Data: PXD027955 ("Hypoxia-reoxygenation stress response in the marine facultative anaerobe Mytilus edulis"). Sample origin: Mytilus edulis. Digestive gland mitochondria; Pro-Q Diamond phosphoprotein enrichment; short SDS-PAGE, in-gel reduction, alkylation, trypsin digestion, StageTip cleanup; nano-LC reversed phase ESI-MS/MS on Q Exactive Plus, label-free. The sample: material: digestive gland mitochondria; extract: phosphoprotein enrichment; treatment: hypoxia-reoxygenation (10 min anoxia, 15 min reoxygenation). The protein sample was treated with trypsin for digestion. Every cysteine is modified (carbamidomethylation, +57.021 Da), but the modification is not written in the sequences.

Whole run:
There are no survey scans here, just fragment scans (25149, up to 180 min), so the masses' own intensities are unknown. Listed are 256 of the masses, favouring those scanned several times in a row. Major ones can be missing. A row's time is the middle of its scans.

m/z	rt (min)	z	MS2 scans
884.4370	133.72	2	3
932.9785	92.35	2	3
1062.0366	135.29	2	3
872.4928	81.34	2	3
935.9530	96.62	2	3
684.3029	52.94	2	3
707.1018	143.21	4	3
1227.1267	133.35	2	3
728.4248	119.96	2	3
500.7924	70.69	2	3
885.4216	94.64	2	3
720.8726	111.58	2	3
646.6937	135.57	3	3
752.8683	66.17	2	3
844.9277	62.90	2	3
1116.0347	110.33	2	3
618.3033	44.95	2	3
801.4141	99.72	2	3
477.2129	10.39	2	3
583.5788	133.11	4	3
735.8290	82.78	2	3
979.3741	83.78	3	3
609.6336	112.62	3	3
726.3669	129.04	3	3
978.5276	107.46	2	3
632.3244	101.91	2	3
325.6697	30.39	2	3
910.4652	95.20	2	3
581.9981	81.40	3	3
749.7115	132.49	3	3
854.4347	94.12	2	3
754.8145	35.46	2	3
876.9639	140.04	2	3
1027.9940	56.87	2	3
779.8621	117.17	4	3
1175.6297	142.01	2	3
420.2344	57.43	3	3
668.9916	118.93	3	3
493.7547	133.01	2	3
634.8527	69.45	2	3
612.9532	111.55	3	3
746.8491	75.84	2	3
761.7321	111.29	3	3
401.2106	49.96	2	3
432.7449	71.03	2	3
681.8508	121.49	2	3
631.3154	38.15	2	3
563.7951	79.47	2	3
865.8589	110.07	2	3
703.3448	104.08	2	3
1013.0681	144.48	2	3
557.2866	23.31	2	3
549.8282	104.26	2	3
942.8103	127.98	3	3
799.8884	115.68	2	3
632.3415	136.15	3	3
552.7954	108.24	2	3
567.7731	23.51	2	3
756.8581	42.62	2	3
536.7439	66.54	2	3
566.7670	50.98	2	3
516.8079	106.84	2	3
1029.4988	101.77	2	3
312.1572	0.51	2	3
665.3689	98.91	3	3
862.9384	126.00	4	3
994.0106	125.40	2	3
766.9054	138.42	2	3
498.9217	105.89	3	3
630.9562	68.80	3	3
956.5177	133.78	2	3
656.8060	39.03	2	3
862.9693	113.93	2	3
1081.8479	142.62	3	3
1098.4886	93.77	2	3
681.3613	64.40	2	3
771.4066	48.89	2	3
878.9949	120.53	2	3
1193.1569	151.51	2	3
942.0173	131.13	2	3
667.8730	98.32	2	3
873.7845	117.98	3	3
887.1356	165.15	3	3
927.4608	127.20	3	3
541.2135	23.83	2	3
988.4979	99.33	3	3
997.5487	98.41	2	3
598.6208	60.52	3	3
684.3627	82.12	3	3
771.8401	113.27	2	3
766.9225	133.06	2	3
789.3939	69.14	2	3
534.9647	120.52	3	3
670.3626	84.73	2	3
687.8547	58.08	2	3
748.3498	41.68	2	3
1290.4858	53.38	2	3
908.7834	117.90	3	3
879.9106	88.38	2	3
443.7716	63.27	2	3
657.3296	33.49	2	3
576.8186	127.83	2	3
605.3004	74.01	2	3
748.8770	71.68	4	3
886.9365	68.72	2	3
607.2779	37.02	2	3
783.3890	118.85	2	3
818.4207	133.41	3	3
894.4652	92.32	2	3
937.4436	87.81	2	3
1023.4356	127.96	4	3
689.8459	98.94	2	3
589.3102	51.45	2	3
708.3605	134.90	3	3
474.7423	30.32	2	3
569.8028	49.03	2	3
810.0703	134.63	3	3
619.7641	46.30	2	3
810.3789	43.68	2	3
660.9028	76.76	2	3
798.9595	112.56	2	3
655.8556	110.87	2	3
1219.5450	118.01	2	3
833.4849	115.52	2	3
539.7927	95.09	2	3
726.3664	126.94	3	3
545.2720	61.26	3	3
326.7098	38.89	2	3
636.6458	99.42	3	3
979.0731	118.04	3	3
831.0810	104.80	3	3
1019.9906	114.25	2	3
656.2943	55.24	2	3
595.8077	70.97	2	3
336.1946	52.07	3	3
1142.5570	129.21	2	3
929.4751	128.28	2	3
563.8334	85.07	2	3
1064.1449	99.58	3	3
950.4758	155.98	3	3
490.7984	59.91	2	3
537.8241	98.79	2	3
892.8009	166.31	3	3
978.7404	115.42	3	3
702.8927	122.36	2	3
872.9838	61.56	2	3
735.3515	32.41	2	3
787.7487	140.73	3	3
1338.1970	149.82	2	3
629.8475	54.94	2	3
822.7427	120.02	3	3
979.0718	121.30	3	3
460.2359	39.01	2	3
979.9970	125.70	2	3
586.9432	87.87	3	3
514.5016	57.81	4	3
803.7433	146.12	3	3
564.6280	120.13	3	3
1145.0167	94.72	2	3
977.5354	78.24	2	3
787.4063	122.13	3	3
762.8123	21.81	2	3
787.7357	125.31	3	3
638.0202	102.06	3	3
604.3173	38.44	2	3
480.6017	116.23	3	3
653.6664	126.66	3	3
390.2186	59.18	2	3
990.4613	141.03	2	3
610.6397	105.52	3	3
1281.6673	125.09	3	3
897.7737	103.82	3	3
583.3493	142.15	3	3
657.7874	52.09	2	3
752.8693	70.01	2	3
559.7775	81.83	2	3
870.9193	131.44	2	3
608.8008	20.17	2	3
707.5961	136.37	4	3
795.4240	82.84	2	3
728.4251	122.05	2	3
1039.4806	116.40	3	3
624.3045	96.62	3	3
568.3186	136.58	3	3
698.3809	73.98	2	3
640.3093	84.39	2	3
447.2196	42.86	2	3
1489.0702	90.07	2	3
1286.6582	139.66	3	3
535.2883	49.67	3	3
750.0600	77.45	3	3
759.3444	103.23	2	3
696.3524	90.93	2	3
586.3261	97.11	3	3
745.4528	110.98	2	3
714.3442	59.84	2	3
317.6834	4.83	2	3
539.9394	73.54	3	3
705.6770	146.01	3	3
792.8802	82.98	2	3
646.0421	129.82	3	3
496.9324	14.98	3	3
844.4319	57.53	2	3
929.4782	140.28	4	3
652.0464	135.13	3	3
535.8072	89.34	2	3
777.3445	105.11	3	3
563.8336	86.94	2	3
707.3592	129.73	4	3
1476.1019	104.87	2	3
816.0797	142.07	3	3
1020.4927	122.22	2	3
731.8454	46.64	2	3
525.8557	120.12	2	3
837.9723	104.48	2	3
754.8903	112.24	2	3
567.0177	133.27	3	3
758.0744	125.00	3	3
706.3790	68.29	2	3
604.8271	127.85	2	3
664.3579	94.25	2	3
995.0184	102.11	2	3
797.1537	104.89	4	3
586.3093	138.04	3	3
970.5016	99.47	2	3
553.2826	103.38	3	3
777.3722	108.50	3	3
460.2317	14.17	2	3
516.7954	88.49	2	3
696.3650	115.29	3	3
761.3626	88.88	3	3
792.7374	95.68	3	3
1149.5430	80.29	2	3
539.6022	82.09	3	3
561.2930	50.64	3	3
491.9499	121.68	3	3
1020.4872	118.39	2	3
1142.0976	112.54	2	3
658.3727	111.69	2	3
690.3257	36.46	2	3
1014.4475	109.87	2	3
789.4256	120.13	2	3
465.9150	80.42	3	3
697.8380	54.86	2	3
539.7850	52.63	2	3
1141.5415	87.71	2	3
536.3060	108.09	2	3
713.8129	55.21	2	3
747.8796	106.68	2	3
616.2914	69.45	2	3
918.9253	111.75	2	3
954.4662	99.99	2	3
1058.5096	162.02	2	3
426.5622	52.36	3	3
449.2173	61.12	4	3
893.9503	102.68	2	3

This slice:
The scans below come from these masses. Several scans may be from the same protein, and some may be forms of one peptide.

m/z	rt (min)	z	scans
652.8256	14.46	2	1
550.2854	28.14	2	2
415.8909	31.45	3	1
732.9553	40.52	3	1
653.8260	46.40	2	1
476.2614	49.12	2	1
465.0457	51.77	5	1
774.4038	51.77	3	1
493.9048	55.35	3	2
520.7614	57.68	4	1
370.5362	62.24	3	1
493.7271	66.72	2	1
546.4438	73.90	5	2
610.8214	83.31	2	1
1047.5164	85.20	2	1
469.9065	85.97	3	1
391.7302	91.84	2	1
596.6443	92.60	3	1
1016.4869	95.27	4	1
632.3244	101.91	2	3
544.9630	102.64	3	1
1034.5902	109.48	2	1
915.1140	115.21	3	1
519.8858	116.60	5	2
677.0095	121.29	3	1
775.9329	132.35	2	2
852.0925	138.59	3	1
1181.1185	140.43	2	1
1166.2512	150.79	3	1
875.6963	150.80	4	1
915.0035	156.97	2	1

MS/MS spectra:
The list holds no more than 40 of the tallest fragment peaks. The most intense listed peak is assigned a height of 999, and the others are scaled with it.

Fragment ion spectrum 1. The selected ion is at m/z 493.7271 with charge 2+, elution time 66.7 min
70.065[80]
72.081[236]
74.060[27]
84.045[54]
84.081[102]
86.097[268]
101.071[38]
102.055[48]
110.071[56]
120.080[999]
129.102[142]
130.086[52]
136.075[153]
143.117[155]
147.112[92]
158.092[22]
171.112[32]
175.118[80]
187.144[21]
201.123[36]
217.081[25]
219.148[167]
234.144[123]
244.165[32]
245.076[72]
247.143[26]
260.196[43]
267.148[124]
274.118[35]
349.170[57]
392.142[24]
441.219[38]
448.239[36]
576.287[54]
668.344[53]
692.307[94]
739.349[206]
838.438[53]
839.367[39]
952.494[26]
Peak labels: 147.112 (y1 +K) | 234.144 (y2 +S) | 349.170 (y3 +D) | 448.239 (y4 +V) | 692.307 (y6 +DE) | 839.367 (y7 +F) | 129.102 (y1-H2O) | 130.086 (y1-NH3) | 267.148 (a2) | 217.081 (internal DE-CO) | 245.076 (internal DE) | 392.142 (internal FDE) | 72.081 (immonium V) | 84.045 (immonium E-H2O) | 84.081 (immonium K-NH3) | 102.055 (immonium E) | 120.080 (immonium F)
Sequence: FFDEVDSK
Chance of being right: 0.99
Protein: Complex I assembly factor ACAD9, mitochondrial (MEDL_4068, A0A8S3PXC1)

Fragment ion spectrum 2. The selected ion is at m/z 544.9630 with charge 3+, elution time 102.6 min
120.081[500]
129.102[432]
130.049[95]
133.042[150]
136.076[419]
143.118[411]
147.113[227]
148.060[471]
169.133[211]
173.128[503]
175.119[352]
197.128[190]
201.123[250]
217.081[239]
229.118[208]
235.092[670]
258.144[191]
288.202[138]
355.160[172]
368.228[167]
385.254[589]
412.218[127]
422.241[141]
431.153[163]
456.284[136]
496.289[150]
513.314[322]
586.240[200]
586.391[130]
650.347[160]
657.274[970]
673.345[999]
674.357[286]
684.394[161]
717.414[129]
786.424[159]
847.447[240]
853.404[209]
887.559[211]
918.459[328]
Peak labels: 175.119 (y1 +R) | 288.202 (y2 +L) | 385.254 (y3 +P) | 513.314 (y4 +Q) | 673.345 (y5 +C) | 786.424 (y6 +L) | 456.284 (b4) | 684.394 (b6 +ID) | 847.447 (b7 +Y) | 368.228 (y3-NH3) | 496.289 (y4-NH3) | 133.042 (immonium C(cam)) | 136.076 (immonium Y)
Sequence: VDKIIDYLCQPLR
Chance of being right: 0.99
Protein: AP complex subunit beta (MEDL_9246, A0A8S3QFL2)

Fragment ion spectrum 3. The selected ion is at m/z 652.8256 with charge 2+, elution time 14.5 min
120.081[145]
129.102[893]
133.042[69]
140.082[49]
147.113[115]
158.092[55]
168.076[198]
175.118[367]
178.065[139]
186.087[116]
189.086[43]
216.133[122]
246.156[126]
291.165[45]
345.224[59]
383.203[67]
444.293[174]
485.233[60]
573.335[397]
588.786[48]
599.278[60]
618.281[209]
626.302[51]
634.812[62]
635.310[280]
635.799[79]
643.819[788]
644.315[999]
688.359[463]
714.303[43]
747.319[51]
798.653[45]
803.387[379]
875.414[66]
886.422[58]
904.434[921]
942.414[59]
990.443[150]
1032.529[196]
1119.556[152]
Peak labels: 175.118 (y1 +R) | 246.156 (y2 +A) | 345.224 (y3 +V) | 444.293 (y4 +V) | 573.335 (y5 +E) | 688.359 (y6 +D) | 803.387 (y7 +D) | 904.434 (y8 +T) | 1032.529 (y9 +K) | 1119.556 (y10 +S) | 186.087 (b2 +QG) | 886.422 (y8-H2O) | 168.076 (b2-H2O) | 383.203 (b4-H2O) | 485.233 (b5-NH3) | 599.278 (b6-H2O) | 714.303 (b7-H2O) | 942.414 (b9-H2O) | 158.092 (a2) | 643.819 (precursor-H2O++) | 644.315 (precursor-NH3++) | 216.133 (internal SK)
Sequence: QGSKTDDEVVAR
Chance of being right: 0.99
Protein: HSP90B (MEDL_30204, A0A8S3S5L7)

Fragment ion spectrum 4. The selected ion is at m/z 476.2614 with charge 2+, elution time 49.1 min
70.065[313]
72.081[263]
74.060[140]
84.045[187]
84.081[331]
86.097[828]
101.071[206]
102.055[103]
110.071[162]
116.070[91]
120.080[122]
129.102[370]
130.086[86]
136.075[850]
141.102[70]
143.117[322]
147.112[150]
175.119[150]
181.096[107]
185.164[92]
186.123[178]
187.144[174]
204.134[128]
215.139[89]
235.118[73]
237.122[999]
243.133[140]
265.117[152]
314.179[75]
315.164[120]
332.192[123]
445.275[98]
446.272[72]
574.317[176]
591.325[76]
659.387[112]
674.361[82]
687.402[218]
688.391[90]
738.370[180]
Peak labels: 147.112 (y1 +K) | 204.134 (y2 +G) | 332.192 (y3 +Q) | 445.275 (y4 +I) | 574.317 (y5 +E) | 687.402 (y6 +I) | 265.117 (b2 +TY) | 129.102 (y1-H2O) | 130.086 (y1-NH3) | 186.123 (y2-H2O) | 314.179 (y3-H2O) | 315.164 (y3-NH3) | 74.060 (a1) | 237.122 (a2) | 215.139 (internal IE-CO) | 243.133 (internal IE) | 84.045 (immonium E-H2O) | 84.081 (immonium K-NH3) | 86.097 (immonium L/I) | 101.071 (immonium Q) | 102.055 (immonium E) | 136.075 (immonium Y)
Sequence: TYIEIQGK
Chance of being right: 0.99
Protein: Nicastrin (MEDL_16307, A0A8S3R3I6)

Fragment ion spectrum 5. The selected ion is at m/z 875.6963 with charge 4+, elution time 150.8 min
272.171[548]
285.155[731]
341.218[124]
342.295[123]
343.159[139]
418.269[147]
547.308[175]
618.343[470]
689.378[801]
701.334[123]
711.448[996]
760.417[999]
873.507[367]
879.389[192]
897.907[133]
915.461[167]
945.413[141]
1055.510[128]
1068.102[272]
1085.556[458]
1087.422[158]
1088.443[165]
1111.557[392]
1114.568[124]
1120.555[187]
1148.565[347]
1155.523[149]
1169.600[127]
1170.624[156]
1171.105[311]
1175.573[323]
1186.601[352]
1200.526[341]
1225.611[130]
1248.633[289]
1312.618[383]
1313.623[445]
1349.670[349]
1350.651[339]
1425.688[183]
Peak labels: 418.269 (y4) | 547.308 (y5 +E) | 618.343 (y6 +A) | 689.378 (y7 +A) | 760.417 (y8 +A) | 873.507 (y9 +L) | 1087.422 (b9) | 1200.526 (b10 +I) | 1312.618 (b24++) | 343.159 (internal AAAE)
Sequence: LDSFSM(+15.99)FENIYPSADNHVTGIVGLLAAAEALSK selected as M+3
Chance of being right: 0.85
Protein: Nicastrin (MEDL_16307, A0A8S3R3I6)

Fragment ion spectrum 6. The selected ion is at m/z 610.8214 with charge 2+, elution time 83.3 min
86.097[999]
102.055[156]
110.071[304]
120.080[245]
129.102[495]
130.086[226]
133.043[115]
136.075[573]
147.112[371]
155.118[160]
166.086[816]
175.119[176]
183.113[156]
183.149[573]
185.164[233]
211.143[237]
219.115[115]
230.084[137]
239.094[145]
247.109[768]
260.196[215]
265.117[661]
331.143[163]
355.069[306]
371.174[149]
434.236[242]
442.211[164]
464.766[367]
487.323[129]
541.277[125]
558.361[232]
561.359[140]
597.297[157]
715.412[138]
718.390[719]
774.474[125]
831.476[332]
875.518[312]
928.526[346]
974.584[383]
Peak labels: 147.112 (y1 +K) | 260.196 (y2 +L) | 487.323 (y4 +VQ) | 558.361 (y5 +A) | 718.390 (y6 +C) | 831.476 (y7 +L) | 928.526 (y8 +P) | 464.766 (y8++) | 129.102 (y1-H2O) | 130.086 (y1-NH3) | 102.055 (a1) | 265.117 (a2) | 183.149 (internal PL-CO) | 211.143 (internal PL) | 331.143 (internal CAV) | 371.174 (internal PLC) | 442.211 (internal PLCA) | 541.277 (internal PLCAV) | 86.097 (immonium L/I) | 133.043 (immonium C(cam)) | 136.075 (immonium Y)
Sequence: EYPLCAVQLK
Chance of being right: 0.99
Protein: Nicastrin (MEDL_16307, A0A8S3R3I6)

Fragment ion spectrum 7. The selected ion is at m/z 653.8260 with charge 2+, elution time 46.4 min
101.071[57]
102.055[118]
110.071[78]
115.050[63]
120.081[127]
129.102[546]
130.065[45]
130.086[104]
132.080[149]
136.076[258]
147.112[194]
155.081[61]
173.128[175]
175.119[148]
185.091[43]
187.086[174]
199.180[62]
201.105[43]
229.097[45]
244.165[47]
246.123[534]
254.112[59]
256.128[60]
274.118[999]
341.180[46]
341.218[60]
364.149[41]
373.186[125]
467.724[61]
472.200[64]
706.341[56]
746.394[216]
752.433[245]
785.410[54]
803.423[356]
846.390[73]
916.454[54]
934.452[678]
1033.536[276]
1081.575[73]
Peak labels: 147.112 (y1 +K) | 803.423 (y8) | 1033.536 (y10 +VM) | 274.118 (b2 +SW) | 373.186 (b3 +V) | 129.102 (y1-H2O) | 130.086 (y1-NH3) | 785.410 (y8-H2O) | 916.454 (y9-H2O) | 246.123 (a2) | 155.081 (internal GP) | 256.128 (internal PGT) | 472.200 (internal PGTTD)
Sequence: SWVMGPGTTDKK
Chance of being right: 0.90
Protein: chitin synthase (MEDL_55860, A0A8S3UN33)

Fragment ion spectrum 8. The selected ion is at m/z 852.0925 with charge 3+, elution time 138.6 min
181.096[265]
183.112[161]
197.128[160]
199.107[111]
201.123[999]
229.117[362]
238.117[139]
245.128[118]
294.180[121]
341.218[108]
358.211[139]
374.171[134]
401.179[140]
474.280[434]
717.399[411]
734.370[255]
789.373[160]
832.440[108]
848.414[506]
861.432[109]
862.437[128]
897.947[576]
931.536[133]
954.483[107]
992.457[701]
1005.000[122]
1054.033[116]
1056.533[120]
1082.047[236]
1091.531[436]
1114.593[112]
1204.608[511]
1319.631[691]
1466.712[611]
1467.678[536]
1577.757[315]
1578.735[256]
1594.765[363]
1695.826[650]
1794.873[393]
Peak labels: 474.280 (y3 +WLR) | 717.399 (y5 +KD) | 832.440 (y6 +D) | 992.457 (y7 +C) | 1091.531 (y8 +V) | 1204.608 (y9 +L) | 1319.631 (y10 +D) | 1466.712 (y11 +F) | 1594.765 (y12 +Q) | 1695.826 (y13 +T) | 848.414 (y13++) | 1794.873 (y14 +V) | 897.947 (y14++) | 954.483 (y15++ +I) | 1005.000 (y16++ +T) | 1082.047 (y18++ +GP) | 229.117 (b2 +EV) | 1577.757 (y12-NH3) | 789.373 (y12-NH3++) | 374.171 (b3-H2O) | 201.123 (a2) | 181.096 (internal PT-H2O) | 199.107 (internal PT)
Sequence: EVYGPTIVTQFDLVCDKDWLR
Chance of being right: 0.99
Protein: SLC22A4_5 (MEDL_52728, A0A8S3U2N1)

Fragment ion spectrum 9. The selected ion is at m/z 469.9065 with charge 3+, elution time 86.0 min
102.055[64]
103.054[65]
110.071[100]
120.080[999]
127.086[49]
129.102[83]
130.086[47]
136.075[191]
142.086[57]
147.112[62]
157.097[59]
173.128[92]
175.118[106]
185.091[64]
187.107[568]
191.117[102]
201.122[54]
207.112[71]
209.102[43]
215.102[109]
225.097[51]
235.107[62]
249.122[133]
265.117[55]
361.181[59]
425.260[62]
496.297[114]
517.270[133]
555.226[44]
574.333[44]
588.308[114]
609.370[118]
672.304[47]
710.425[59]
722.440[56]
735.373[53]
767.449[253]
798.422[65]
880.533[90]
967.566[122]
Peak labels: 147.112 (y1 +K) | 574.333 (y4 +WLQ) | 798.422 (y6 +SH) | 129.102 (y1-H2O) | 130.086 (y1-NH3) | 249.122 (a2) | 102.055 (immonium E) | 110.071 (immonium H) | 120.080 (immonium F) | 136.075 (immonium Y)
Sequence: FEYAVSHWLQK
Chance of being right: 0.90
Protein: chitin synthase (MEDL_55860, A0A8S3UN33)

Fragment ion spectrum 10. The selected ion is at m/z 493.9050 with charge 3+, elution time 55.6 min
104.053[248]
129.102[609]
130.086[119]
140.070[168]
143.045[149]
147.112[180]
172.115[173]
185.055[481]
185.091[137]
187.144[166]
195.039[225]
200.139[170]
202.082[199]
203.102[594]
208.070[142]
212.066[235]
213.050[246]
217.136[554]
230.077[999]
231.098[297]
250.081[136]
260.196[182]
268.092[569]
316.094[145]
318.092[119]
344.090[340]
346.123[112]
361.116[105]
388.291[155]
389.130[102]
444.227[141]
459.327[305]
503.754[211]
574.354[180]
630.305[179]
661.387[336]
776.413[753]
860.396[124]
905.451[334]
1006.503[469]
Peak labels: 147.112 (y1 +K) | 260.196 (y2 +L) | 388.291 (y3 +K) | 459.327 (y4 +A) | 574.354 (y5 +D) | 661.387 (y6 +S) | 776.413 (y7 +D) | 905.451 (y8 +E) | 1006.503 (y9 +T) | 503.754 (y9++) | 230.077 (b2 +DN) | 361.116 (b3 +M) | 129.102 (y1-H2O) | 130.086 (y1-NH3) | 444.227 (y8-H2O++) | 212.066 (b2-H2O) | 213.050 (b2-NH3) | 344.090 (b3-NH3) | 202.082 (a2) | 200.139 (internal AK) | 203.102 (internal TE-CO) | 231.098 (internal TE) | 318.092 (internal DSD) | 346.123 (internal TED) | 389.130 (internal DSDA) | 104.053 (immonium M)
Sequence: DNMITEDSDAKLK
Chance of being right: 0.99
Protein: ATP synthase subunit alpha (MEDL_55948, A0A8S3UNN8)

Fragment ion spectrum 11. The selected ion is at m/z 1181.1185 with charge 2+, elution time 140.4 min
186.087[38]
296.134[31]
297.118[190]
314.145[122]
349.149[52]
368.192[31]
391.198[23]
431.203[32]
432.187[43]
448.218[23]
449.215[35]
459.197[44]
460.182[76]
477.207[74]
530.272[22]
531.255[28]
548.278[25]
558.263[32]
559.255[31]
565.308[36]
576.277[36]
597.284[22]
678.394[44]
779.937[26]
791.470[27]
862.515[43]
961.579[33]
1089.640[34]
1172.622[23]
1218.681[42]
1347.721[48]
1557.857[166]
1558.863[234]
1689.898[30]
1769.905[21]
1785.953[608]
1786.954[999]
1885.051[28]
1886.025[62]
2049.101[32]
Peak labels: 565.308 (y5) | 678.394 (y6 +I) | 791.470 (y7 +I) | 862.515 (y8 +A) | 961.579 (y9 +V) | 1089.640 (y10 +Q) | 1218.681 (y11 +E) | 1347.721 (y12 +E) | 1557.857 (y14 +PI) | 1785.953 (y16 +PM) | 186.087 (b2 +QG) | 314.145 (b3 +Q) | 477.207 (b4 +Y) | 576.277 (b5 +V) | 548.278 (y5-NH3) | 296.134 (b3-H2O) | 297.118 (b3-NH3) | 459.197 (b4-H2O) | 460.182 (b4-NH3) | 558.263 (b5-H2O) | 559.255 (b5-NH3) | 449.215 (a4) | 349.149 (internal GQY) | 391.198 (internal QYV) | 448.218 (internal GQYV) | 597.284 (internal PIEEQ) | 1558.863 (y14 M+1) | 1786.954 (y16 M+1)
Sequence: QGQYVPMPIEEQVAIIYAGVR
Chance of being right: 0.99
Protein: ATP synthase subunit alpha (MEDL_55948, A0A8S3UNN8)

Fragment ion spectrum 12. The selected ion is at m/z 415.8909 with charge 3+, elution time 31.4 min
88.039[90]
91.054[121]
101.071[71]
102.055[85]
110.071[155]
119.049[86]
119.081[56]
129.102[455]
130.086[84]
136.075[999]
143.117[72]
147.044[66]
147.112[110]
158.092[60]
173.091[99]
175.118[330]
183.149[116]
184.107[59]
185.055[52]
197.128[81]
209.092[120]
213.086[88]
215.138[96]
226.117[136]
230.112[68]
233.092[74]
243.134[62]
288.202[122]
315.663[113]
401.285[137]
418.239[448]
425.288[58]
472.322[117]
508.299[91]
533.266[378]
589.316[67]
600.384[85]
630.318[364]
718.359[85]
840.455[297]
Peak labels: 175.118 (y1 +R) | 418.239 (y4 +GSV) | 533.266 (y5 +D) | 630.318 (y6 +P) | 315.663 (y6++) | 840.455 (y8 +PL) | 158.092 (y1-NH3) | 213.086 (internal PD) | 88.039 (immonium D) | 136.075 (immonium Y)
Sequence: YNKPLPDGSVR
Chance of being right: 0.99
Protein: Nicastrin (MEDL_16307, A0A8S3R3I6)

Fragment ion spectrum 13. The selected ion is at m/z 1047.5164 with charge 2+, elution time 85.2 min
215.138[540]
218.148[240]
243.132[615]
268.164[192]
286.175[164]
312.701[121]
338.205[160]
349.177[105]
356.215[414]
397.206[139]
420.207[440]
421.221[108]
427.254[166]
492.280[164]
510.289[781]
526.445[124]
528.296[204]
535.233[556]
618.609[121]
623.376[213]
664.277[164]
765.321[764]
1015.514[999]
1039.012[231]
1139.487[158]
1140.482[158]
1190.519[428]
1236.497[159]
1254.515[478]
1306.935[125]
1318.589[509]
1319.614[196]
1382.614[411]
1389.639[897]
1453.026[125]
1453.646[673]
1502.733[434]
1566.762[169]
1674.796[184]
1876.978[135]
Peak labels: 218.148 (y2 +AK) | 420.207 (y4 +SD) | 535.233 (y5 +D) | 664.277 (y6 +E) | 765.321 (y7 +T) | 1139.487 (y10 +NM(+15.99)I) | 1254.515 (y11 +D) | 1382.614 (y12 +K) | 1453.646 (y13 +A) | 243.132 (b2 +EL) | 356.215 (b3 +L) | 427.254 (b4 +A) | 528.296 (b5 +T) | 1674.796 (b15) | 1190.519 (y11-CH4SO) | 1236.497 (y11-H2O) | 1389.639 (y13-CH4SO) | 1502.733 (y14-CH4SO) | 338.205 (b3-H2O) | 510.289 (b5-H2O) | 623.376 (b6-H2O) | 215.138 (a2) | 1015.514 (precursor-CH4SO++) | 1039.012 (precursor-NH3++) | 268.164 (internal LAT-H2O) | 286.175 (internal LAT) | 1140.482 (y10 M+1)
Sequence: ELLATIAKDNM(+15.99)ITEDSDAK
Chance of being right: 0.99
Protein: ATP synthase subunit alpha (MEDL_55948, A0A8S3UNN8)

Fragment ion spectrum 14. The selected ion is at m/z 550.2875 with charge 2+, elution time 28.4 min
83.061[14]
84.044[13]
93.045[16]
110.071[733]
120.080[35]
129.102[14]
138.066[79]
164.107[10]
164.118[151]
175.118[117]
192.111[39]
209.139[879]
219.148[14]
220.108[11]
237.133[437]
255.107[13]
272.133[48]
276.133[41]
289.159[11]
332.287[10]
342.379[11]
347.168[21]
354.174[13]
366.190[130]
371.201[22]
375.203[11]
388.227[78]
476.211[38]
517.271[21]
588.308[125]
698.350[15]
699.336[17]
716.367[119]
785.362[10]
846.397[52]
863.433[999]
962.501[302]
Peak labels: 175.118 (y1 +R) | 289.159 (y2 +N) | 388.227 (y3 +V) | 517.271 (y4 +E) | 588.308 (y5 +A) | 716.367 (y6 +Q) | 863.433 (y7 +F) | 962.501 (y8 +V) | 237.133 (b2 +HV) | 272.133 (y2-NH3) | 371.201 (y3-NH3) | 698.350 (y6-H2O) | 699.336 (y6-NH3) | 366.190 (b3-H2O) | 209.139 (a2) | 276.133 (internal FQ) | 347.168 (internal FQA) | 375.203 (internal VFQ) | 476.211 (internal FQAE) | 84.044 (immonium E-H2O) | 110.071 (immonium H) | 120.080 (immonium F)
Sequence: HVFQAEVNR
Chance of being right: 0.99
Protein: HSP90B (MEDL_30204, A0A8S3S5L7)

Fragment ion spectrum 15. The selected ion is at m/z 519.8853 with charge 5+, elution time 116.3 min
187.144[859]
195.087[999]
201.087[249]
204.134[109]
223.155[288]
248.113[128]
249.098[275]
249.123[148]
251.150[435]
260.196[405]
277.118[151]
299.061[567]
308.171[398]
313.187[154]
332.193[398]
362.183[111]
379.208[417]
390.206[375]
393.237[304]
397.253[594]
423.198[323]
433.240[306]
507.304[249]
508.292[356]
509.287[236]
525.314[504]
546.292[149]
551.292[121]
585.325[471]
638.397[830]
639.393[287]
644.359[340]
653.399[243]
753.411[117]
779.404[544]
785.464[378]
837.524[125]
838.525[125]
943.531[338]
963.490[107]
Peak labels: 260.196 (y2 +IK) | 397.253 (y3 +H) | 525.314 (y4 +Q) | 638.397 (y5 +L) | 785.464 (y6 +F) | 393.237 (y6++) | 943.531 (y8 +SA) | 195.087 (b2 +GH) | 308.171 (b3 +L) | 423.198 (b4 +D) | 551.292 (b5 +K) | 779.404 (b7 +LD) | 390.206 (b7++) | 963.490 (b9 +PS) | 546.292 (b10++ +K) | 507.304 (y4-H2O) | 508.292 (y4-NH3) | 644.359 (b12-H2O++) | 753.411 (b14-H2O++) | 223.155 (internal HL-CO) | 249.123 (internal FE-CO) | 251.150 (internal HL) | 277.118 (internal FE) | 313.187 (internal PSK) | 379.208 (internal LQH)
Sequence: GHLDKLDPSKITAFESAFLQHIK
Chance of being right: 0.99
Protein: ATP synthase subunit alpha (MEDL_55948, A0A8S3UNN8)

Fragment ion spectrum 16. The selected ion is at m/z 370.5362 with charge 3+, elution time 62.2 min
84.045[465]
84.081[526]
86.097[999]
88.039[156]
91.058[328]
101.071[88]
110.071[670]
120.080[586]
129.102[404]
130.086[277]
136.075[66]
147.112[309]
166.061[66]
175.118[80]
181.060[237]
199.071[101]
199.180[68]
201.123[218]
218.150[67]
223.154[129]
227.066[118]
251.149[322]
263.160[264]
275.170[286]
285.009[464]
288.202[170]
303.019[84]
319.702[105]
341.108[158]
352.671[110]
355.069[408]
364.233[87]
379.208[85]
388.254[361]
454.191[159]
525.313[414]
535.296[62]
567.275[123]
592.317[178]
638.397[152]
Peak labels: 147.112 (y1 +K) | 218.150 (y2 +A) | 275.170 (y3 +G) | 388.254 (y4 +L) | 525.313 (y5 +H) | 263.160 (y5++) | 638.397 (y6 +I) | 319.702 (y6++) | 129.102 (y1-H2O) | 130.086 (y1-NH3) | 201.123 (y2-NH3) | 227.066 (b2-NH3) | 341.108 (b3-H2O) | 454.191 (b4-H2O) | 567.275 (b5-H2O) | 352.671 (b6-H2O++) | 101.071 (a1) | 223.154 (internal IH-CO) | 251.149 (internal IH) | 364.233 (internal LIH) | 379.208 (internal HLGA) | 84.045 (immonium Q-NH3) | 84.081 (immonium K-NH3) | 86.097 (immonium L/I) | 88.039 (immonium D) | 110.071 (immonium H)
Sequence: QDDLIHLGAK
Chance of being right: 0.99
Protein: Inactive rhomboid protein 2 (MEDL_40396, A0A8S3T0R8)

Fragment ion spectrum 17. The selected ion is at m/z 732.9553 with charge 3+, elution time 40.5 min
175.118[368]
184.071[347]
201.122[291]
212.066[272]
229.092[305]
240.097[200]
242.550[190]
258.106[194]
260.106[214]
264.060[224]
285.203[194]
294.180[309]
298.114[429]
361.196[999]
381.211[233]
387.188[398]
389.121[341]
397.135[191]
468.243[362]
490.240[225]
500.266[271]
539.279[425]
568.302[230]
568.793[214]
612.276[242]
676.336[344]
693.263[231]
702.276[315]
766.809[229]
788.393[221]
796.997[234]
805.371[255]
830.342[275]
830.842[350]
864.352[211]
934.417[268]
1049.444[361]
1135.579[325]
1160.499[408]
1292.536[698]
Peak labels: 294.180 (y2 +FK) | 381.211 (y3 +S) | 468.243 (y4 +S) | 539.279 (y5 +A) | 676.336 (y6 +H) | 805.371 (y7 +E) | 934.417 (y8 +E) | 1049.444 (y9 +D) | 1292.536 (y11 +DQ) | 229.092 (b2 +NN) | 389.121 (b3 +C) | 702.276 (y12-NH3++) | 766.809 (y13-NH3++) | 830.342 (y14-H2O++) | 830.842 (y14-NH3++) | 212.066 (b2-NH3) | 240.097 (internal QE-H2O) | 258.106 (internal QE) | 260.106 (internal MQ)
Sequence: NNCMQEQDQDEEHASSFK
Chance of being right: 0.99
Protein: Uncharacterized protein (MEDL_24036, A0A8S3RNQ2)

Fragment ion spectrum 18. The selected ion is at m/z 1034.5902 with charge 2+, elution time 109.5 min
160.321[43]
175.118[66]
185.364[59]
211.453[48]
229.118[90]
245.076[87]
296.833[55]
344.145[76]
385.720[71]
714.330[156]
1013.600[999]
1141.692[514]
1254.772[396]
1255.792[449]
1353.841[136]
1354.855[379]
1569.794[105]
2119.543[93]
Peak labels: 175.118 (y1 +R) | 1013.600 (y9) | 1141.692 (y10 +K) | 1254.772 (y11 +L) | 1353.841 (y12 +V) | 229.118 (b2 +VE) | 344.145 (b3 +D) | 714.330 (b6 +EQL) | 245.076 (internal ED) | 1354.855 (y12 M+1)
Sequence: VEDEQLVLKPSLSIELVR selected as M+1
Chance of being right: 0.90
Protein: Inactive rhomboid protein 2 (MEDL_40396, A0A8S3T0R8)

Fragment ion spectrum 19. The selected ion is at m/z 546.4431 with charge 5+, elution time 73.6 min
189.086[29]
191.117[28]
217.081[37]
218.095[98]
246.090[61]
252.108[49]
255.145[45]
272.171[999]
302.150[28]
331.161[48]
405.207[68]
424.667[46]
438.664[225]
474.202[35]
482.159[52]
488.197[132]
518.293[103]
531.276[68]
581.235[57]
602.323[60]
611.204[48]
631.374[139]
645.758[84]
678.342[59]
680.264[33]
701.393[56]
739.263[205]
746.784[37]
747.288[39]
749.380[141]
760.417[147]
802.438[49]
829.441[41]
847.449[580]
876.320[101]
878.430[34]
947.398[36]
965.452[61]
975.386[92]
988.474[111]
Peak labels: 272.171 (y2 +PR) | 602.323 (y5 +SKD) | 701.393 (y6 +V) | 802.438 (y7 +T) | 252.108 (b2 +HN) | 482.159 (b4 +DD) | 611.204 (b5 +E) | 739.263 (b6 +Q) | 876.320 (b7 +H) | 438.664 (b7++) | 975.386 (b8 +V) | 488.197 (b8++) | 581.235 (b9++ +W) | 645.758 (b10++ +E) | 746.784 (b12++ +SD) | 255.145 (y2-NH3) | 680.264 (b11-H2O++) | 947.398 (a8) | 189.086 (internal ES-CO) | 217.081 (internal ES) | 331.161 (internal SKD) | 747.288 (b12++ M+1)
Sequence: HNDDEQHVWESDSEAFTVSKDPR
Chance of being right: 0.99
Protein: HSP90B (MEDL_30204, A0A8S3S5L7)

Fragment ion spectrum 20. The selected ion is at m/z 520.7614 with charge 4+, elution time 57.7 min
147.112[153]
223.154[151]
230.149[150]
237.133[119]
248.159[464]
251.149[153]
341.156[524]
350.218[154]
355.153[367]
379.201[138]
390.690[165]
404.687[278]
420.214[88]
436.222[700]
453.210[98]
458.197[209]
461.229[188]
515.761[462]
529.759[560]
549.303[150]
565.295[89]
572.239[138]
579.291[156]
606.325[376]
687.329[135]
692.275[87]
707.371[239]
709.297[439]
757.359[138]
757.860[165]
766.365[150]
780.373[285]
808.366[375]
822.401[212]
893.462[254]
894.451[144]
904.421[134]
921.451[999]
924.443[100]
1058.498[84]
Peak labels: 147.112 (y1 +K) | 248.159 (y2 +T) | 379.201 (y3 +M) | 436.222 (y4 +G) | 549.303 (y5 +I) | 606.325 (y6 +G) | 707.371 (y7 +T) | 822.401 (y8 +D) | 458.197 (b4) | 572.239 (b5 +N) | 709.297 (b6 +H) | 355.153 (b6++) | 808.366 (b7 +V) | 404.687 (b7++) | 921.451 (b8 +L) | 461.229 (b8++) | 1058.498 (b9 +H) | 529.759 (b9++) | 579.291 (b10++ +V) | 420.214 (b11+++ +T) | 687.329 (b12++ +D) | 766.365 (b14++ +TG) | 230.149 (y2-H2O) | 692.275 (b6-NH3) | 904.421 (b8-NH3) | 757.359 (b14-H2O++) | 780.373 (a7) | 893.462 (a8) | 223.154 (internal LH-CO) | 237.133 (internal HV) | 251.149 (internal LH) | 350.218 (internal HVL) | 453.210 (internal HVTD) | 757.860 (b14-H2O++ M+1)
Sequence: ADRDNHVLHVTDTGIGMTK
Chance of being right: 0.99
Protein: HSP90B (MEDL_30204, A0A8S3S5L7)

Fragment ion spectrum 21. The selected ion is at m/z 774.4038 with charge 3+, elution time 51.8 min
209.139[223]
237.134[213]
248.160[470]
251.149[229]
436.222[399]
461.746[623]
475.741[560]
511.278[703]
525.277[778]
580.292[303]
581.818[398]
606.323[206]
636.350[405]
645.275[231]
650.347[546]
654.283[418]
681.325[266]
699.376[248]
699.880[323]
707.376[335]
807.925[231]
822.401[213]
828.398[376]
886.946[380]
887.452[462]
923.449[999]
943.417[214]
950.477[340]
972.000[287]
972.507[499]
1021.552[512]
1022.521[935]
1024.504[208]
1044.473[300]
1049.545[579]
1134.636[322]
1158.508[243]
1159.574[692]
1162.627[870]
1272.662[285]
Compared with scan 20, the neutral mass is about 241.17 Da heavier. Recurring here: that scan's y2, y4, y6, y7 and y8. Shifted by that mass, divided by the ion's charge: scan 20's b4 to 699.376 (b6 here), b6 to 950.477 (b8 here), b6++ to 475.741 (b8++ here), b7 to 1049.545 (b9 here), b7++ to 525.277 (b9++ here).
Peak labels: 248.160 (y2 +TK) | 436.222 (y4 +GM) | 606.323 (y6 +GI) | 707.376 (y7 +T) | 822.401 (y8 +D) | 923.449 (y9 +T) | 1022.521 (y10 +V) | 1159.574 (y11 +H) | 580.292 (y11++) | 1272.662 (y12 +L) | 699.376 (b6) | 950.477 (b8 +NH) | 475.741 (b8++) | 1049.545 (b9 +V) | 525.277 (b9++) | 1162.627 (b10 +L) | 581.818 (b10++) | 650.347 (b11++ +H) | 699.880 (b12++ +V) | 807.925 (b14++ +TD) | 886.946 (b16++ +TG) | 972.000 (b18++ +IG) | 1021.552 (a9) | 1134.636 (a10) | 209.139 (internal HV-CO) | 237.134 (internal HV) | 251.149 (internal LH) | 887.452 (b16++ M+1) | 972.507 (b18++ M+1)
Sequence: IKADRDNHVLHVTDTGIGMTK
Chance of being right: 0.99
Protein: HSP90B (MEDL_30204, A0A8S3S5L7)

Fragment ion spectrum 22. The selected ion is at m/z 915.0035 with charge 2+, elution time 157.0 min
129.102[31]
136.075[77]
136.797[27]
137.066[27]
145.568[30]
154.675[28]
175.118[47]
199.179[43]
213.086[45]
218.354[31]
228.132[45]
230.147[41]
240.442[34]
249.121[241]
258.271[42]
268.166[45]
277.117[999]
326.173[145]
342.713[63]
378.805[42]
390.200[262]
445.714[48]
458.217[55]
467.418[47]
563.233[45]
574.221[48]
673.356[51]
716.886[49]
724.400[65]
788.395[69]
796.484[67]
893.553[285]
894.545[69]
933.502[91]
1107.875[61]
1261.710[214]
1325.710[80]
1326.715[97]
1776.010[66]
Peak labels: 724.400 (y6) | 1325.710 (y11) | 277.117 (b2 +FE) | 390.200 (b3 +L) | 129.102 (y1-H2O) | 249.121 (a2) | 213.086 (internal PD) | 326.173 (internal IPD) | 673.356 (internal PDLLYA) | 136.075 (immonium Y) | 1326.715 (y11 M+1)
Sequence: FELIPDLLYAFLVM(+15.99)K selected as M+1
Chance of being right: 0.55
Protein: Uncharacterized protein (MEDL_24036, A0A8S3RNQ2), if the peptide is right

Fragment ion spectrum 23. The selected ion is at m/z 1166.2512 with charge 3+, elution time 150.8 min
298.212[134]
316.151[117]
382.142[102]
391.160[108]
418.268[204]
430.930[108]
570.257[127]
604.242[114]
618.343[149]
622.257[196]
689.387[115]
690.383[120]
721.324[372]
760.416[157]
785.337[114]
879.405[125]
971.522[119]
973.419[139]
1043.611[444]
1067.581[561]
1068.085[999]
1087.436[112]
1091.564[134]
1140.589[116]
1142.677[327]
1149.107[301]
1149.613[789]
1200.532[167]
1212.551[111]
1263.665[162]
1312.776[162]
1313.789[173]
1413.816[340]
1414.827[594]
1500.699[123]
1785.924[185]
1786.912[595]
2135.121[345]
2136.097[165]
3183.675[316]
Peak labels: 418.268 (y4) | 618.343 (y6 +AE) | 689.387 (y7 +A) | 760.416 (y8 +A) | 1043.611 (y11 +GLL) | 1142.677 (y12 +V) | 1312.776 (y14 +GI) | 1413.816 (y15 +T) | 1067.581 (y22++) | 1149.107 (y23++ +Y) | 316.151 (b3 +LDS) | 1087.436 (b9) | 1200.532 (b10 +I) | 1140.589 (y23-NH3++) | 298.212 (internal LLA) | 382.142 (internal FSM(+15.99)) | 391.160 (internal FEN) | 622.257 (internal PSADNH) | 1068.085 (y22++ M+1) | 1149.613 (y23++ M+1) | 1313.789 (y14 M+1)
Sequence: LDSFSM(+15.99)FENIYPSADNHVTGIVGLLAAAEALSK
Chance of being right: 0.90
Protein: Nicastrin (MEDL_16307, A0A8S3R3I6)

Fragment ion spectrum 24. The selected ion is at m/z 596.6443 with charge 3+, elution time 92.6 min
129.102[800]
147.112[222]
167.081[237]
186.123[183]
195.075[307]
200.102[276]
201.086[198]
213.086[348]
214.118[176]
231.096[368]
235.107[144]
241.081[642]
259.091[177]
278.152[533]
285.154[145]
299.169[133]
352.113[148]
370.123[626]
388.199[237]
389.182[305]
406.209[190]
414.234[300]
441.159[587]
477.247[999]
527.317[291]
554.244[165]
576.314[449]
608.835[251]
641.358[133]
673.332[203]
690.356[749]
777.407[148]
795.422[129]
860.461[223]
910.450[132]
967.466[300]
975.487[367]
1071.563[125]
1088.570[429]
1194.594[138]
Peak labels: 147.112 (y1 +K) | 278.152 (y2 +M) | 406.209 (y3 +Q) | 477.247 (y4 +A) | 576.314 (y5 +V) | 690.356 (y6 +N) | 860.461 (y8 +GL) | 975.487 (y9 +D) | 1088.570 (y10 +L) | 608.835 (y11++ +K) | 259.091 (b2 +EE) | 129.102 (y1-H2O) | 388.199 (y3-H2O) | 389.182 (y3-NH3) | 673.332 (y6-NH3) | 241.081 (b2-H2O) | 370.123 (b3-H2O) | 441.159 (b4-H2O) | 554.244 (b5-H2O) | 795.422 (b7-H2O) | 910.450 (b8-H2O) | 967.466 (b9-H2O) | 1194.594 (b11-H2O) | 231.096 (a2) | 186.123 (internal NV-CO) | 200.102 (internal AQ) | 201.086 (internal EA) | 214.118 (internal NV) | 285.154 (internal GLN) | 299.169 (internal VAQ) | 414.234 (internal KLDG)
Sequence: EEEAIKLDGLNVAQMK
Chance of being right: 0.99
Protein: HSP90B (MEDL_30204, A0A8S3S5L7)

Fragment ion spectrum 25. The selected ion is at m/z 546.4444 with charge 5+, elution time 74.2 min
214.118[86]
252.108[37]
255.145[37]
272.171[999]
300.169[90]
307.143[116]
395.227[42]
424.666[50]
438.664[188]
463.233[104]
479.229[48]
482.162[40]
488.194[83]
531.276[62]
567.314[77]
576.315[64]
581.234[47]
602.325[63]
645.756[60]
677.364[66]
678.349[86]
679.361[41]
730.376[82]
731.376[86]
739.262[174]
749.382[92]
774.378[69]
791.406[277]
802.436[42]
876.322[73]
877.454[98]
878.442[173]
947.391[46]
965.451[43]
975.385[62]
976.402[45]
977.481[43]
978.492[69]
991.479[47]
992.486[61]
The same precursor as scan 19. Recurring here: scan 19's b7++, b8, b8++, b9++, b10++, y2, y5 and y7.
Peak labels: 272.171 (y2 +PR) | 602.325 (y5 +SKD) | 802.436 (y7 +TV) | 252.108 (b2 +HN) | 482.162 (b4 +DD) | 739.262 (b6 +EQ) | 876.322 (b7 +H) | 438.664 (b7++) | 975.385 (b8 +V) | 488.194 (b8++) | 581.234 (b9++ +W) | 645.756 (b10++ +E) | 255.145 (y2-NH3) | 947.391 (a8)
Sequence: HNDDEQHVWESDSEAFTVSKDPR
Chance of being right: 0.90
Protein: HSP90B (MEDL_30204, A0A8S3S5L7)

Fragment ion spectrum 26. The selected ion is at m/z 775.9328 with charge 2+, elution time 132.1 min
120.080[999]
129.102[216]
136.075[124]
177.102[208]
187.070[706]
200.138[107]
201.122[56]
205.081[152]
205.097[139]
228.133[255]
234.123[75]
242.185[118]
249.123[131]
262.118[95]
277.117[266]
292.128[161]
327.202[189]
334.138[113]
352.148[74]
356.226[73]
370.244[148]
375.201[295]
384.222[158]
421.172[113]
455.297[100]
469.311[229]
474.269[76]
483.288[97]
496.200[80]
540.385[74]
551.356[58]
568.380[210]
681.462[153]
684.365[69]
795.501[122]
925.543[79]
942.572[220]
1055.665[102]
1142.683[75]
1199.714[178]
Peak labels: 205.081 (y2 +EG) | 352.148 (y3 +F) | 496.200 (y5 +SG) | 242.185 (b2 +LK) | 370.244 (b3 +Q) | 469.311 (b4 +V) | 568.380 (b5 +V) | 681.462 (b6 +L) | 795.501 (b7 +N) | 942.572 (b8 +F) | 1055.665 (b9 +L) | 1142.683 (b10 +S) | 1199.714 (b11 +G) | 187.070 (y2-H2O) | 334.138 (y3-H2O) | 551.356 (b5-NH3) | 925.543 (b8-NH3) | 540.385 (a5) | 177.102 (internal GF-CO) | 200.138 (internal QV-CO) | 201.122 (internal LS) | 205.097 (internal GF) | 228.133 (internal QV) | 234.123 (internal NF-CO) | 249.123 (internal FE-CO) | 262.118 (internal NF) | 277.117 (internal FE) | 292.128 (internal SGF) | 327.202 (internal QVV) | 356.226 (internal KQV) | 375.201 (internal LNF) | 421.172 (internal SGFE) | 455.297 (internal KQVV) | 474.269 (internal VLNF) | 120.080 (immonium F)
Sequence: LKQVVLNFLSGFEG
Chance of being right: 0.99
Protein: ATP synthase subunit alpha (MEDL_55948, A0A8S3UNN8)

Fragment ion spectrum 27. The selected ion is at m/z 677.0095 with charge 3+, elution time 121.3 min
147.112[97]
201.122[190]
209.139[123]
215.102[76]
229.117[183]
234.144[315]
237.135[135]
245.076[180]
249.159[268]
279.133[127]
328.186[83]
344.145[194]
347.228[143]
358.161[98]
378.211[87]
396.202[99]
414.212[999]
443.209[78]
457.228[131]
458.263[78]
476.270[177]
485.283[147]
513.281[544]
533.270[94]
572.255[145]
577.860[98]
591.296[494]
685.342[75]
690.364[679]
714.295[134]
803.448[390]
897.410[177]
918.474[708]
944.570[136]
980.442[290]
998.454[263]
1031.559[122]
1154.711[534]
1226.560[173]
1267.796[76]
Peak labels: 147.112 (y1 +K) | 234.144 (y2 +S) | 347.228 (y3 +I) | 476.270 (y4 +E) | 591.296 (y5 +D) | 690.364 (y6 +V) | 803.448 (y7 +L) | 918.474 (y8 +D) | 1031.559 (y9 +L) | 414.212 (b3 +YLH) | 513.281 (b4 +V) | 897.410 (b8) | 998.454 (b9 +T) | 1226.560 (b11 +LD) | 458.263 (y4-H2O) | 396.202 (b3-H2O) | 980.442 (b9-H2O) | 249.159 (a2) | 485.283 (a4) | 201.122 (internal IS) | 209.139 (internal HV-CO) | 215.102 (internal VD) | 229.117 (internal LD) | 237.135 (internal HV) | 245.076 (internal DE) | 328.186 (internal DLV) | 344.145 (internal VDE) | 358.161 (internal DEI) | 443.209 (internal DLVD) | 457.228 (internal LVDE)
Sequence: YLHVPDDGTLDLVDEISK
Chance of being right: 0.99
Protein: Uncharacterized protein (MEDL_24036, A0A8S3RNQ2)

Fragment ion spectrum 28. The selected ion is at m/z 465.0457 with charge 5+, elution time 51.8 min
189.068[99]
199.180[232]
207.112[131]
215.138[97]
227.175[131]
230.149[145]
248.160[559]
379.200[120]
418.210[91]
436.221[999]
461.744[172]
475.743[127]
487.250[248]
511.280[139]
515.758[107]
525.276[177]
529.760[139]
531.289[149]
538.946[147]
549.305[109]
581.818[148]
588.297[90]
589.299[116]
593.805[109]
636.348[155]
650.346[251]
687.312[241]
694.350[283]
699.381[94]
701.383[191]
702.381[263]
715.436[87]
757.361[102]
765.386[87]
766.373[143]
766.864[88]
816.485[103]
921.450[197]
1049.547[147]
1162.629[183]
The same neutral mass as scan 21, at another charge and at about the same time. Shared peaks include that scan's b8++, b9, b9++, b10, b10++, b11++, y2 and y4.
Peak labels: 248.160 (y2 +TK) | 379.200 (y3 +M) | 436.221 (y4 +G) | 549.305 (y5 +I) | 699.381 (b6) | 475.743 (b8++ +NH) | 1049.547 (b9 +V) | 525.276 (b9++) | 1162.629 (b10 +L) | 581.818 (b10++) | 650.346 (b11++ +H) | 538.946 (b14+++ +VTD) | 230.149 (y2-H2O) | 418.210 (y4-H2O) | 531.289 (y5-H2O) | 589.299 (y6-NH3) | 189.068 (internal GM)
Sequence: IKADRDNHVLHVTDTGIGMTK
Chance of being right: 0.99
Protein: HSP90B (MEDL_30204, A0A8S3S5L7)

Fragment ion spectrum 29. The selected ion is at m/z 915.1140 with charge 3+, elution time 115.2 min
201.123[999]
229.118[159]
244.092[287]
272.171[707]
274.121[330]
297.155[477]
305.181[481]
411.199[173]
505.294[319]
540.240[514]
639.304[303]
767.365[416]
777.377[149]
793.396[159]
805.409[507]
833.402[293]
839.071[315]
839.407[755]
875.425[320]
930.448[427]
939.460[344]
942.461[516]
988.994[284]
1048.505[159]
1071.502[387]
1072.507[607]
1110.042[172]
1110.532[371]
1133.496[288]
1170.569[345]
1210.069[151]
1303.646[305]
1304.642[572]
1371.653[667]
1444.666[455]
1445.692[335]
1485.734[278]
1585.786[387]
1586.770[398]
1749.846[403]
Peak labels: 305.181 (y3 +SAK) | 505.294 (y5 +TV) | 805.409 (y8 +NAD) | 942.461 (y9 +H) | 1071.502 (y10 +E) | 1170.569 (y11 +V) | 1371.653 (y13 +SN) | 1585.786 (y15 +TI) | 793.396 (y15++) | 1110.042 (y20++) | 839.071 (y23+++ +PAQ) | 229.118 (b2 +DI) | 639.304 (b6) | 930.448 (y17-NH3++) | 201.123 (a2) | 297.155 (internal PAQ) | 411.199 (internal PAQN) | 540.240 (internal PAQNE) | 839.407 (y23+++ M+1)
Sequence: DIPAQNEVQYTISNVEHNADTVSAK
Chance of being right: 0.90
Protein: AP complex subunit beta (MEDL_9246, A0A8S3QFL2)

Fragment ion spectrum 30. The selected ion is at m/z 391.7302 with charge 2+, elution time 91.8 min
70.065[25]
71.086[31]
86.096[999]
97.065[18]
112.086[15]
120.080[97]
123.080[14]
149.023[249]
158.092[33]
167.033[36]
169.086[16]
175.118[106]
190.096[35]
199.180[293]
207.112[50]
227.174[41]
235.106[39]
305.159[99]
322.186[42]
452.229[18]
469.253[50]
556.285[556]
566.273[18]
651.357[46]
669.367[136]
Peak labels: 469.253 (y4) | 556.285 (y5 +S) | 669.367 (y6 +L) | 227.174 (b2 +IL) | 452.229 (y4-NH3) | 651.357 (y6-H2O) | 199.180 (a2) | 86.096 (immonium L/I)
Sequence: ILSNHAK
Chance of being right: 0.25
Other contenders: LISNHAK (0.25)
The I/L forms fit the peaks equally well.
Protein: Uncharacterized protein (MEDL_8567, A0A8S3QD38), if the peptide is right

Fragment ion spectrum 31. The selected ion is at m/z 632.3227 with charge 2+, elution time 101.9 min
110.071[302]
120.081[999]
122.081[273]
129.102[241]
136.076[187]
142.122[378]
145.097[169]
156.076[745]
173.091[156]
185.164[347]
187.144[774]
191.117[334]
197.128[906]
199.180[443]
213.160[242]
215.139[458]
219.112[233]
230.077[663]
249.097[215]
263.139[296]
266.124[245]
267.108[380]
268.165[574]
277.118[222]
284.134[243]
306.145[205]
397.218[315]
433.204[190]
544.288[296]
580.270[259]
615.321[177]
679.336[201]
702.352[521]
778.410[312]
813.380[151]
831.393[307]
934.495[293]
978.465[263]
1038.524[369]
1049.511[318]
Peak labels: 156.076 (y1 +H) | 284.134 (y2 +Q) | 397.218 (y3 +L) | 544.288 (y4 +F) | 615.321 (y5 +A) | 702.352 (y6 +S) | 831.393 (y7 +E) | 978.465 (y8 +F) | 1049.511 (y9 +A) | 215.139 (b2 +IT) | 266.124 (y2-H2O) | 267.108 (y2-NH3) | 813.380 (y7-H2O) | 197.128 (b2-H2O) | 268.165 (b3-H2O) | 187.144 (a2) | 145.097 (internal TA-CO) | 173.091 (internal TA) | 191.117 (internal AF-CO) | 219.112 (internal AF) | 277.118 (internal FE) | 306.145 (internal SAF) | 110.071 (immonium H) | 120.081 (immonium F)
Sequence: ITAFESAFLQH
Chance of being right: 0.99
Protein: ATP synthase subunit alpha (MEDL_55948, A0A8S3UNN8)

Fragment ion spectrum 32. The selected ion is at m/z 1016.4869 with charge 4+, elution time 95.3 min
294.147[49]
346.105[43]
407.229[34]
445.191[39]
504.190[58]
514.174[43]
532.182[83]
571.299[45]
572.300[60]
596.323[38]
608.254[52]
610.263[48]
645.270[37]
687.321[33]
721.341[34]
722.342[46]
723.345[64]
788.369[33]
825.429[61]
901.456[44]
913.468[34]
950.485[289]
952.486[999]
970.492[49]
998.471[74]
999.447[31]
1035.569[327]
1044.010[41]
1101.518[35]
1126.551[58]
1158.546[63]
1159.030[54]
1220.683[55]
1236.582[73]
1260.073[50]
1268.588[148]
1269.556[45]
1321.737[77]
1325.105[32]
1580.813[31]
Peak labels: none made
Sequence: no peptide assigned

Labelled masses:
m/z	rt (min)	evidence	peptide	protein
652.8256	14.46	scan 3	QGSKTDDEVVAR	HSP90B (A0A8S3S5L7)
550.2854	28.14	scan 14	HVFQAEVNR	HSP90B (A0A8S3S5L7)
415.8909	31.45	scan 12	YNKPLPDGSVR	Nicastrin (A0A8S3R3I6)
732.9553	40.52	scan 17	NNCMQEQDQDEEHASSFK	Uncharacterized protein (A0A8S3RNQ2)
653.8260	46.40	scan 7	SWVMGPGTTDKK	chitin synthase (A0A8S3UN33)
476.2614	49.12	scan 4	TYIEIQGK	Nicastrin (A0A8S3R3I6)
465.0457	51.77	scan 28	IKADRDNHVLHVTDTGIGMTK	HSP90B (A0A8S3S5L7)
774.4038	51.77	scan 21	IKADRDNHVLHVTDTGIGMTK	HSP90B (A0A8S3S5L7)
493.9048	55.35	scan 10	DNMITEDSDAKLK	ATP synthase subunit alpha (A0A8S3UNN8)
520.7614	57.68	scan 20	ADRDNHVLHVTDTGIGMTK	HSP90B (A0A8S3S5L7)
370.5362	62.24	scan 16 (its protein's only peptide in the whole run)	QDDLIHLGAK	Inactive rhomboid protein 2 (A0A8S3T0R8) (rests on one peptide)
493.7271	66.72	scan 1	FFDEVDSK	Complex I assembly factor ACAD9, mitochondrial (A0A8S3PXC1)
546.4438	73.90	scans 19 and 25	HNDDEQHVWESDSEAFTVSKDPR	HSP90B (A0A8S3S5L7)
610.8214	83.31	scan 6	EYPLCAVQLK	Nicastrin (A0A8S3R3I6)
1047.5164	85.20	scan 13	ELLATIAKDNM(+15.99)ITEDSDAK	ATP synthase subunit alpha (A0A8S3UNN8)
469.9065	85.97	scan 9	FEYAVSHWLQK	chitin synthase (A0A8S3UN33)
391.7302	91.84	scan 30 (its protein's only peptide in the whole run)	ILSNHAK (only a guess)	Uncharacterized protein (A0A8S3QD38), if the peptide is right (rests on one peptide)
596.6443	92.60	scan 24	EEEAIKLDGLNVAQMK	HSP90B (A0A8S3S5L7)
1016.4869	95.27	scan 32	unknown	-
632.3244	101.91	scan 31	ITAFESAFLQH	ATP synthase subunit alpha (A0A8S3UNN8)
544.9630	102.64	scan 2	VDKIIDYLCQPLR	AP complex subunit beta (A0A8S3QFL2)
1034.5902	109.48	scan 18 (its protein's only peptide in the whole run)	VEDEQLVLKPSLSIELVR selected as M+1	Inactive rhomboid protein 2 (A0A8S3T0R8) (rests on one peptide)
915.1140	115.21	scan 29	DIPAQNEVQYTISNVEHNADTVSAK	AP complex subunit beta (A0A8S3QFL2)
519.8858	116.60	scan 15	GHLDKLDPSKITAFESAFLQHIK	ATP synthase subunit alpha (A0A8S3UNN8)
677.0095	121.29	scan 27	YLHVPDDGTLDLVDEISK	Uncharacterized protein (A0A8S3RNQ2)
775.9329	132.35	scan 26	LKQVVLNFLSGFEG	ATP synthase subunit alpha (A0A8S3UNN8)
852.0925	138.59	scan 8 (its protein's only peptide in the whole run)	EVYGPTIVTQFDLVCDKDWLR	SLC22A4_5 (A0A8S3U2N1) (rests on one peptide)
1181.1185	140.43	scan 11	QGQYVPMPIEEQVAIIYAGVR	ATP synthase subunit alpha (A0A8S3UNN8)
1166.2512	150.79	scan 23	LDSFSM(+15.99)FENIYPSADNHVTGIVGLLAAAEALSK	Nicastrin (A0A8S3R3I6)
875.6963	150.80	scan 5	LDSFSM(+15.99)FENIYPSADNHVTGIVGLLAAAEALSK selected as M+3	Nicastrin (A0A8S3R3I6)
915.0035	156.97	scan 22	FELIPDLLYAFLVM(+15.99)K selected as M+1 (uncertain)	Uncharacterized protein (A0A8S3RNQ2), if the peptide is right

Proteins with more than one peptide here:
- Scans 2 and 29: 2 peptides of AP complex subunit beta (MEDL_9246, A0A8S3QFL2). These scans cover residues 115-127 and 847-871 of its 941 residues.
- Scans 3, 14, 19, 20, 21, 24, 25 and 28: 6 peptides of HSP90B (MEDL_30204, A0A8S3S5L7). These scans cover residues 42-69, 78-86, 138-158 and 216-238 of its 312 residues.
- Scans 4, 5, 6, 12 and 23: 4 peptides of Nicastrin (MEDL_16307, A0A8S3R3I6). These scans cover residues 30-37, 193-213 and 249-281 of its 682 residues.
- Scans 7 and 9: 2 peptides of chitin synthase (MEDL_55860, A0A8S3UN33). These scans cover residues 384-394 and 692-703 of its 846 residues.
- Scans 10, 11, 13, 15, 26 and 31: 6 peptides of ATP synthase subunit alpha (MEDL_55948, A0A8S3UNN8). These scans cover residues 472-515 and 520-552 of its 552 residues.
- Scans 16 and 18: 2 peptides of Inactive rhomboid protein 2 (MEDL_40396, A0A8S3T0R8). These scans cover residues 288-305 and 318-327 of its 728 residues.
- Scans 17 and 27: 2 peptides of Uncharacterized protein (MEDL_24036, A0A8S3RNQ2). These scans cover residues 30-47 and 266-283 of its 356 residues. Scan 22 may belong here too.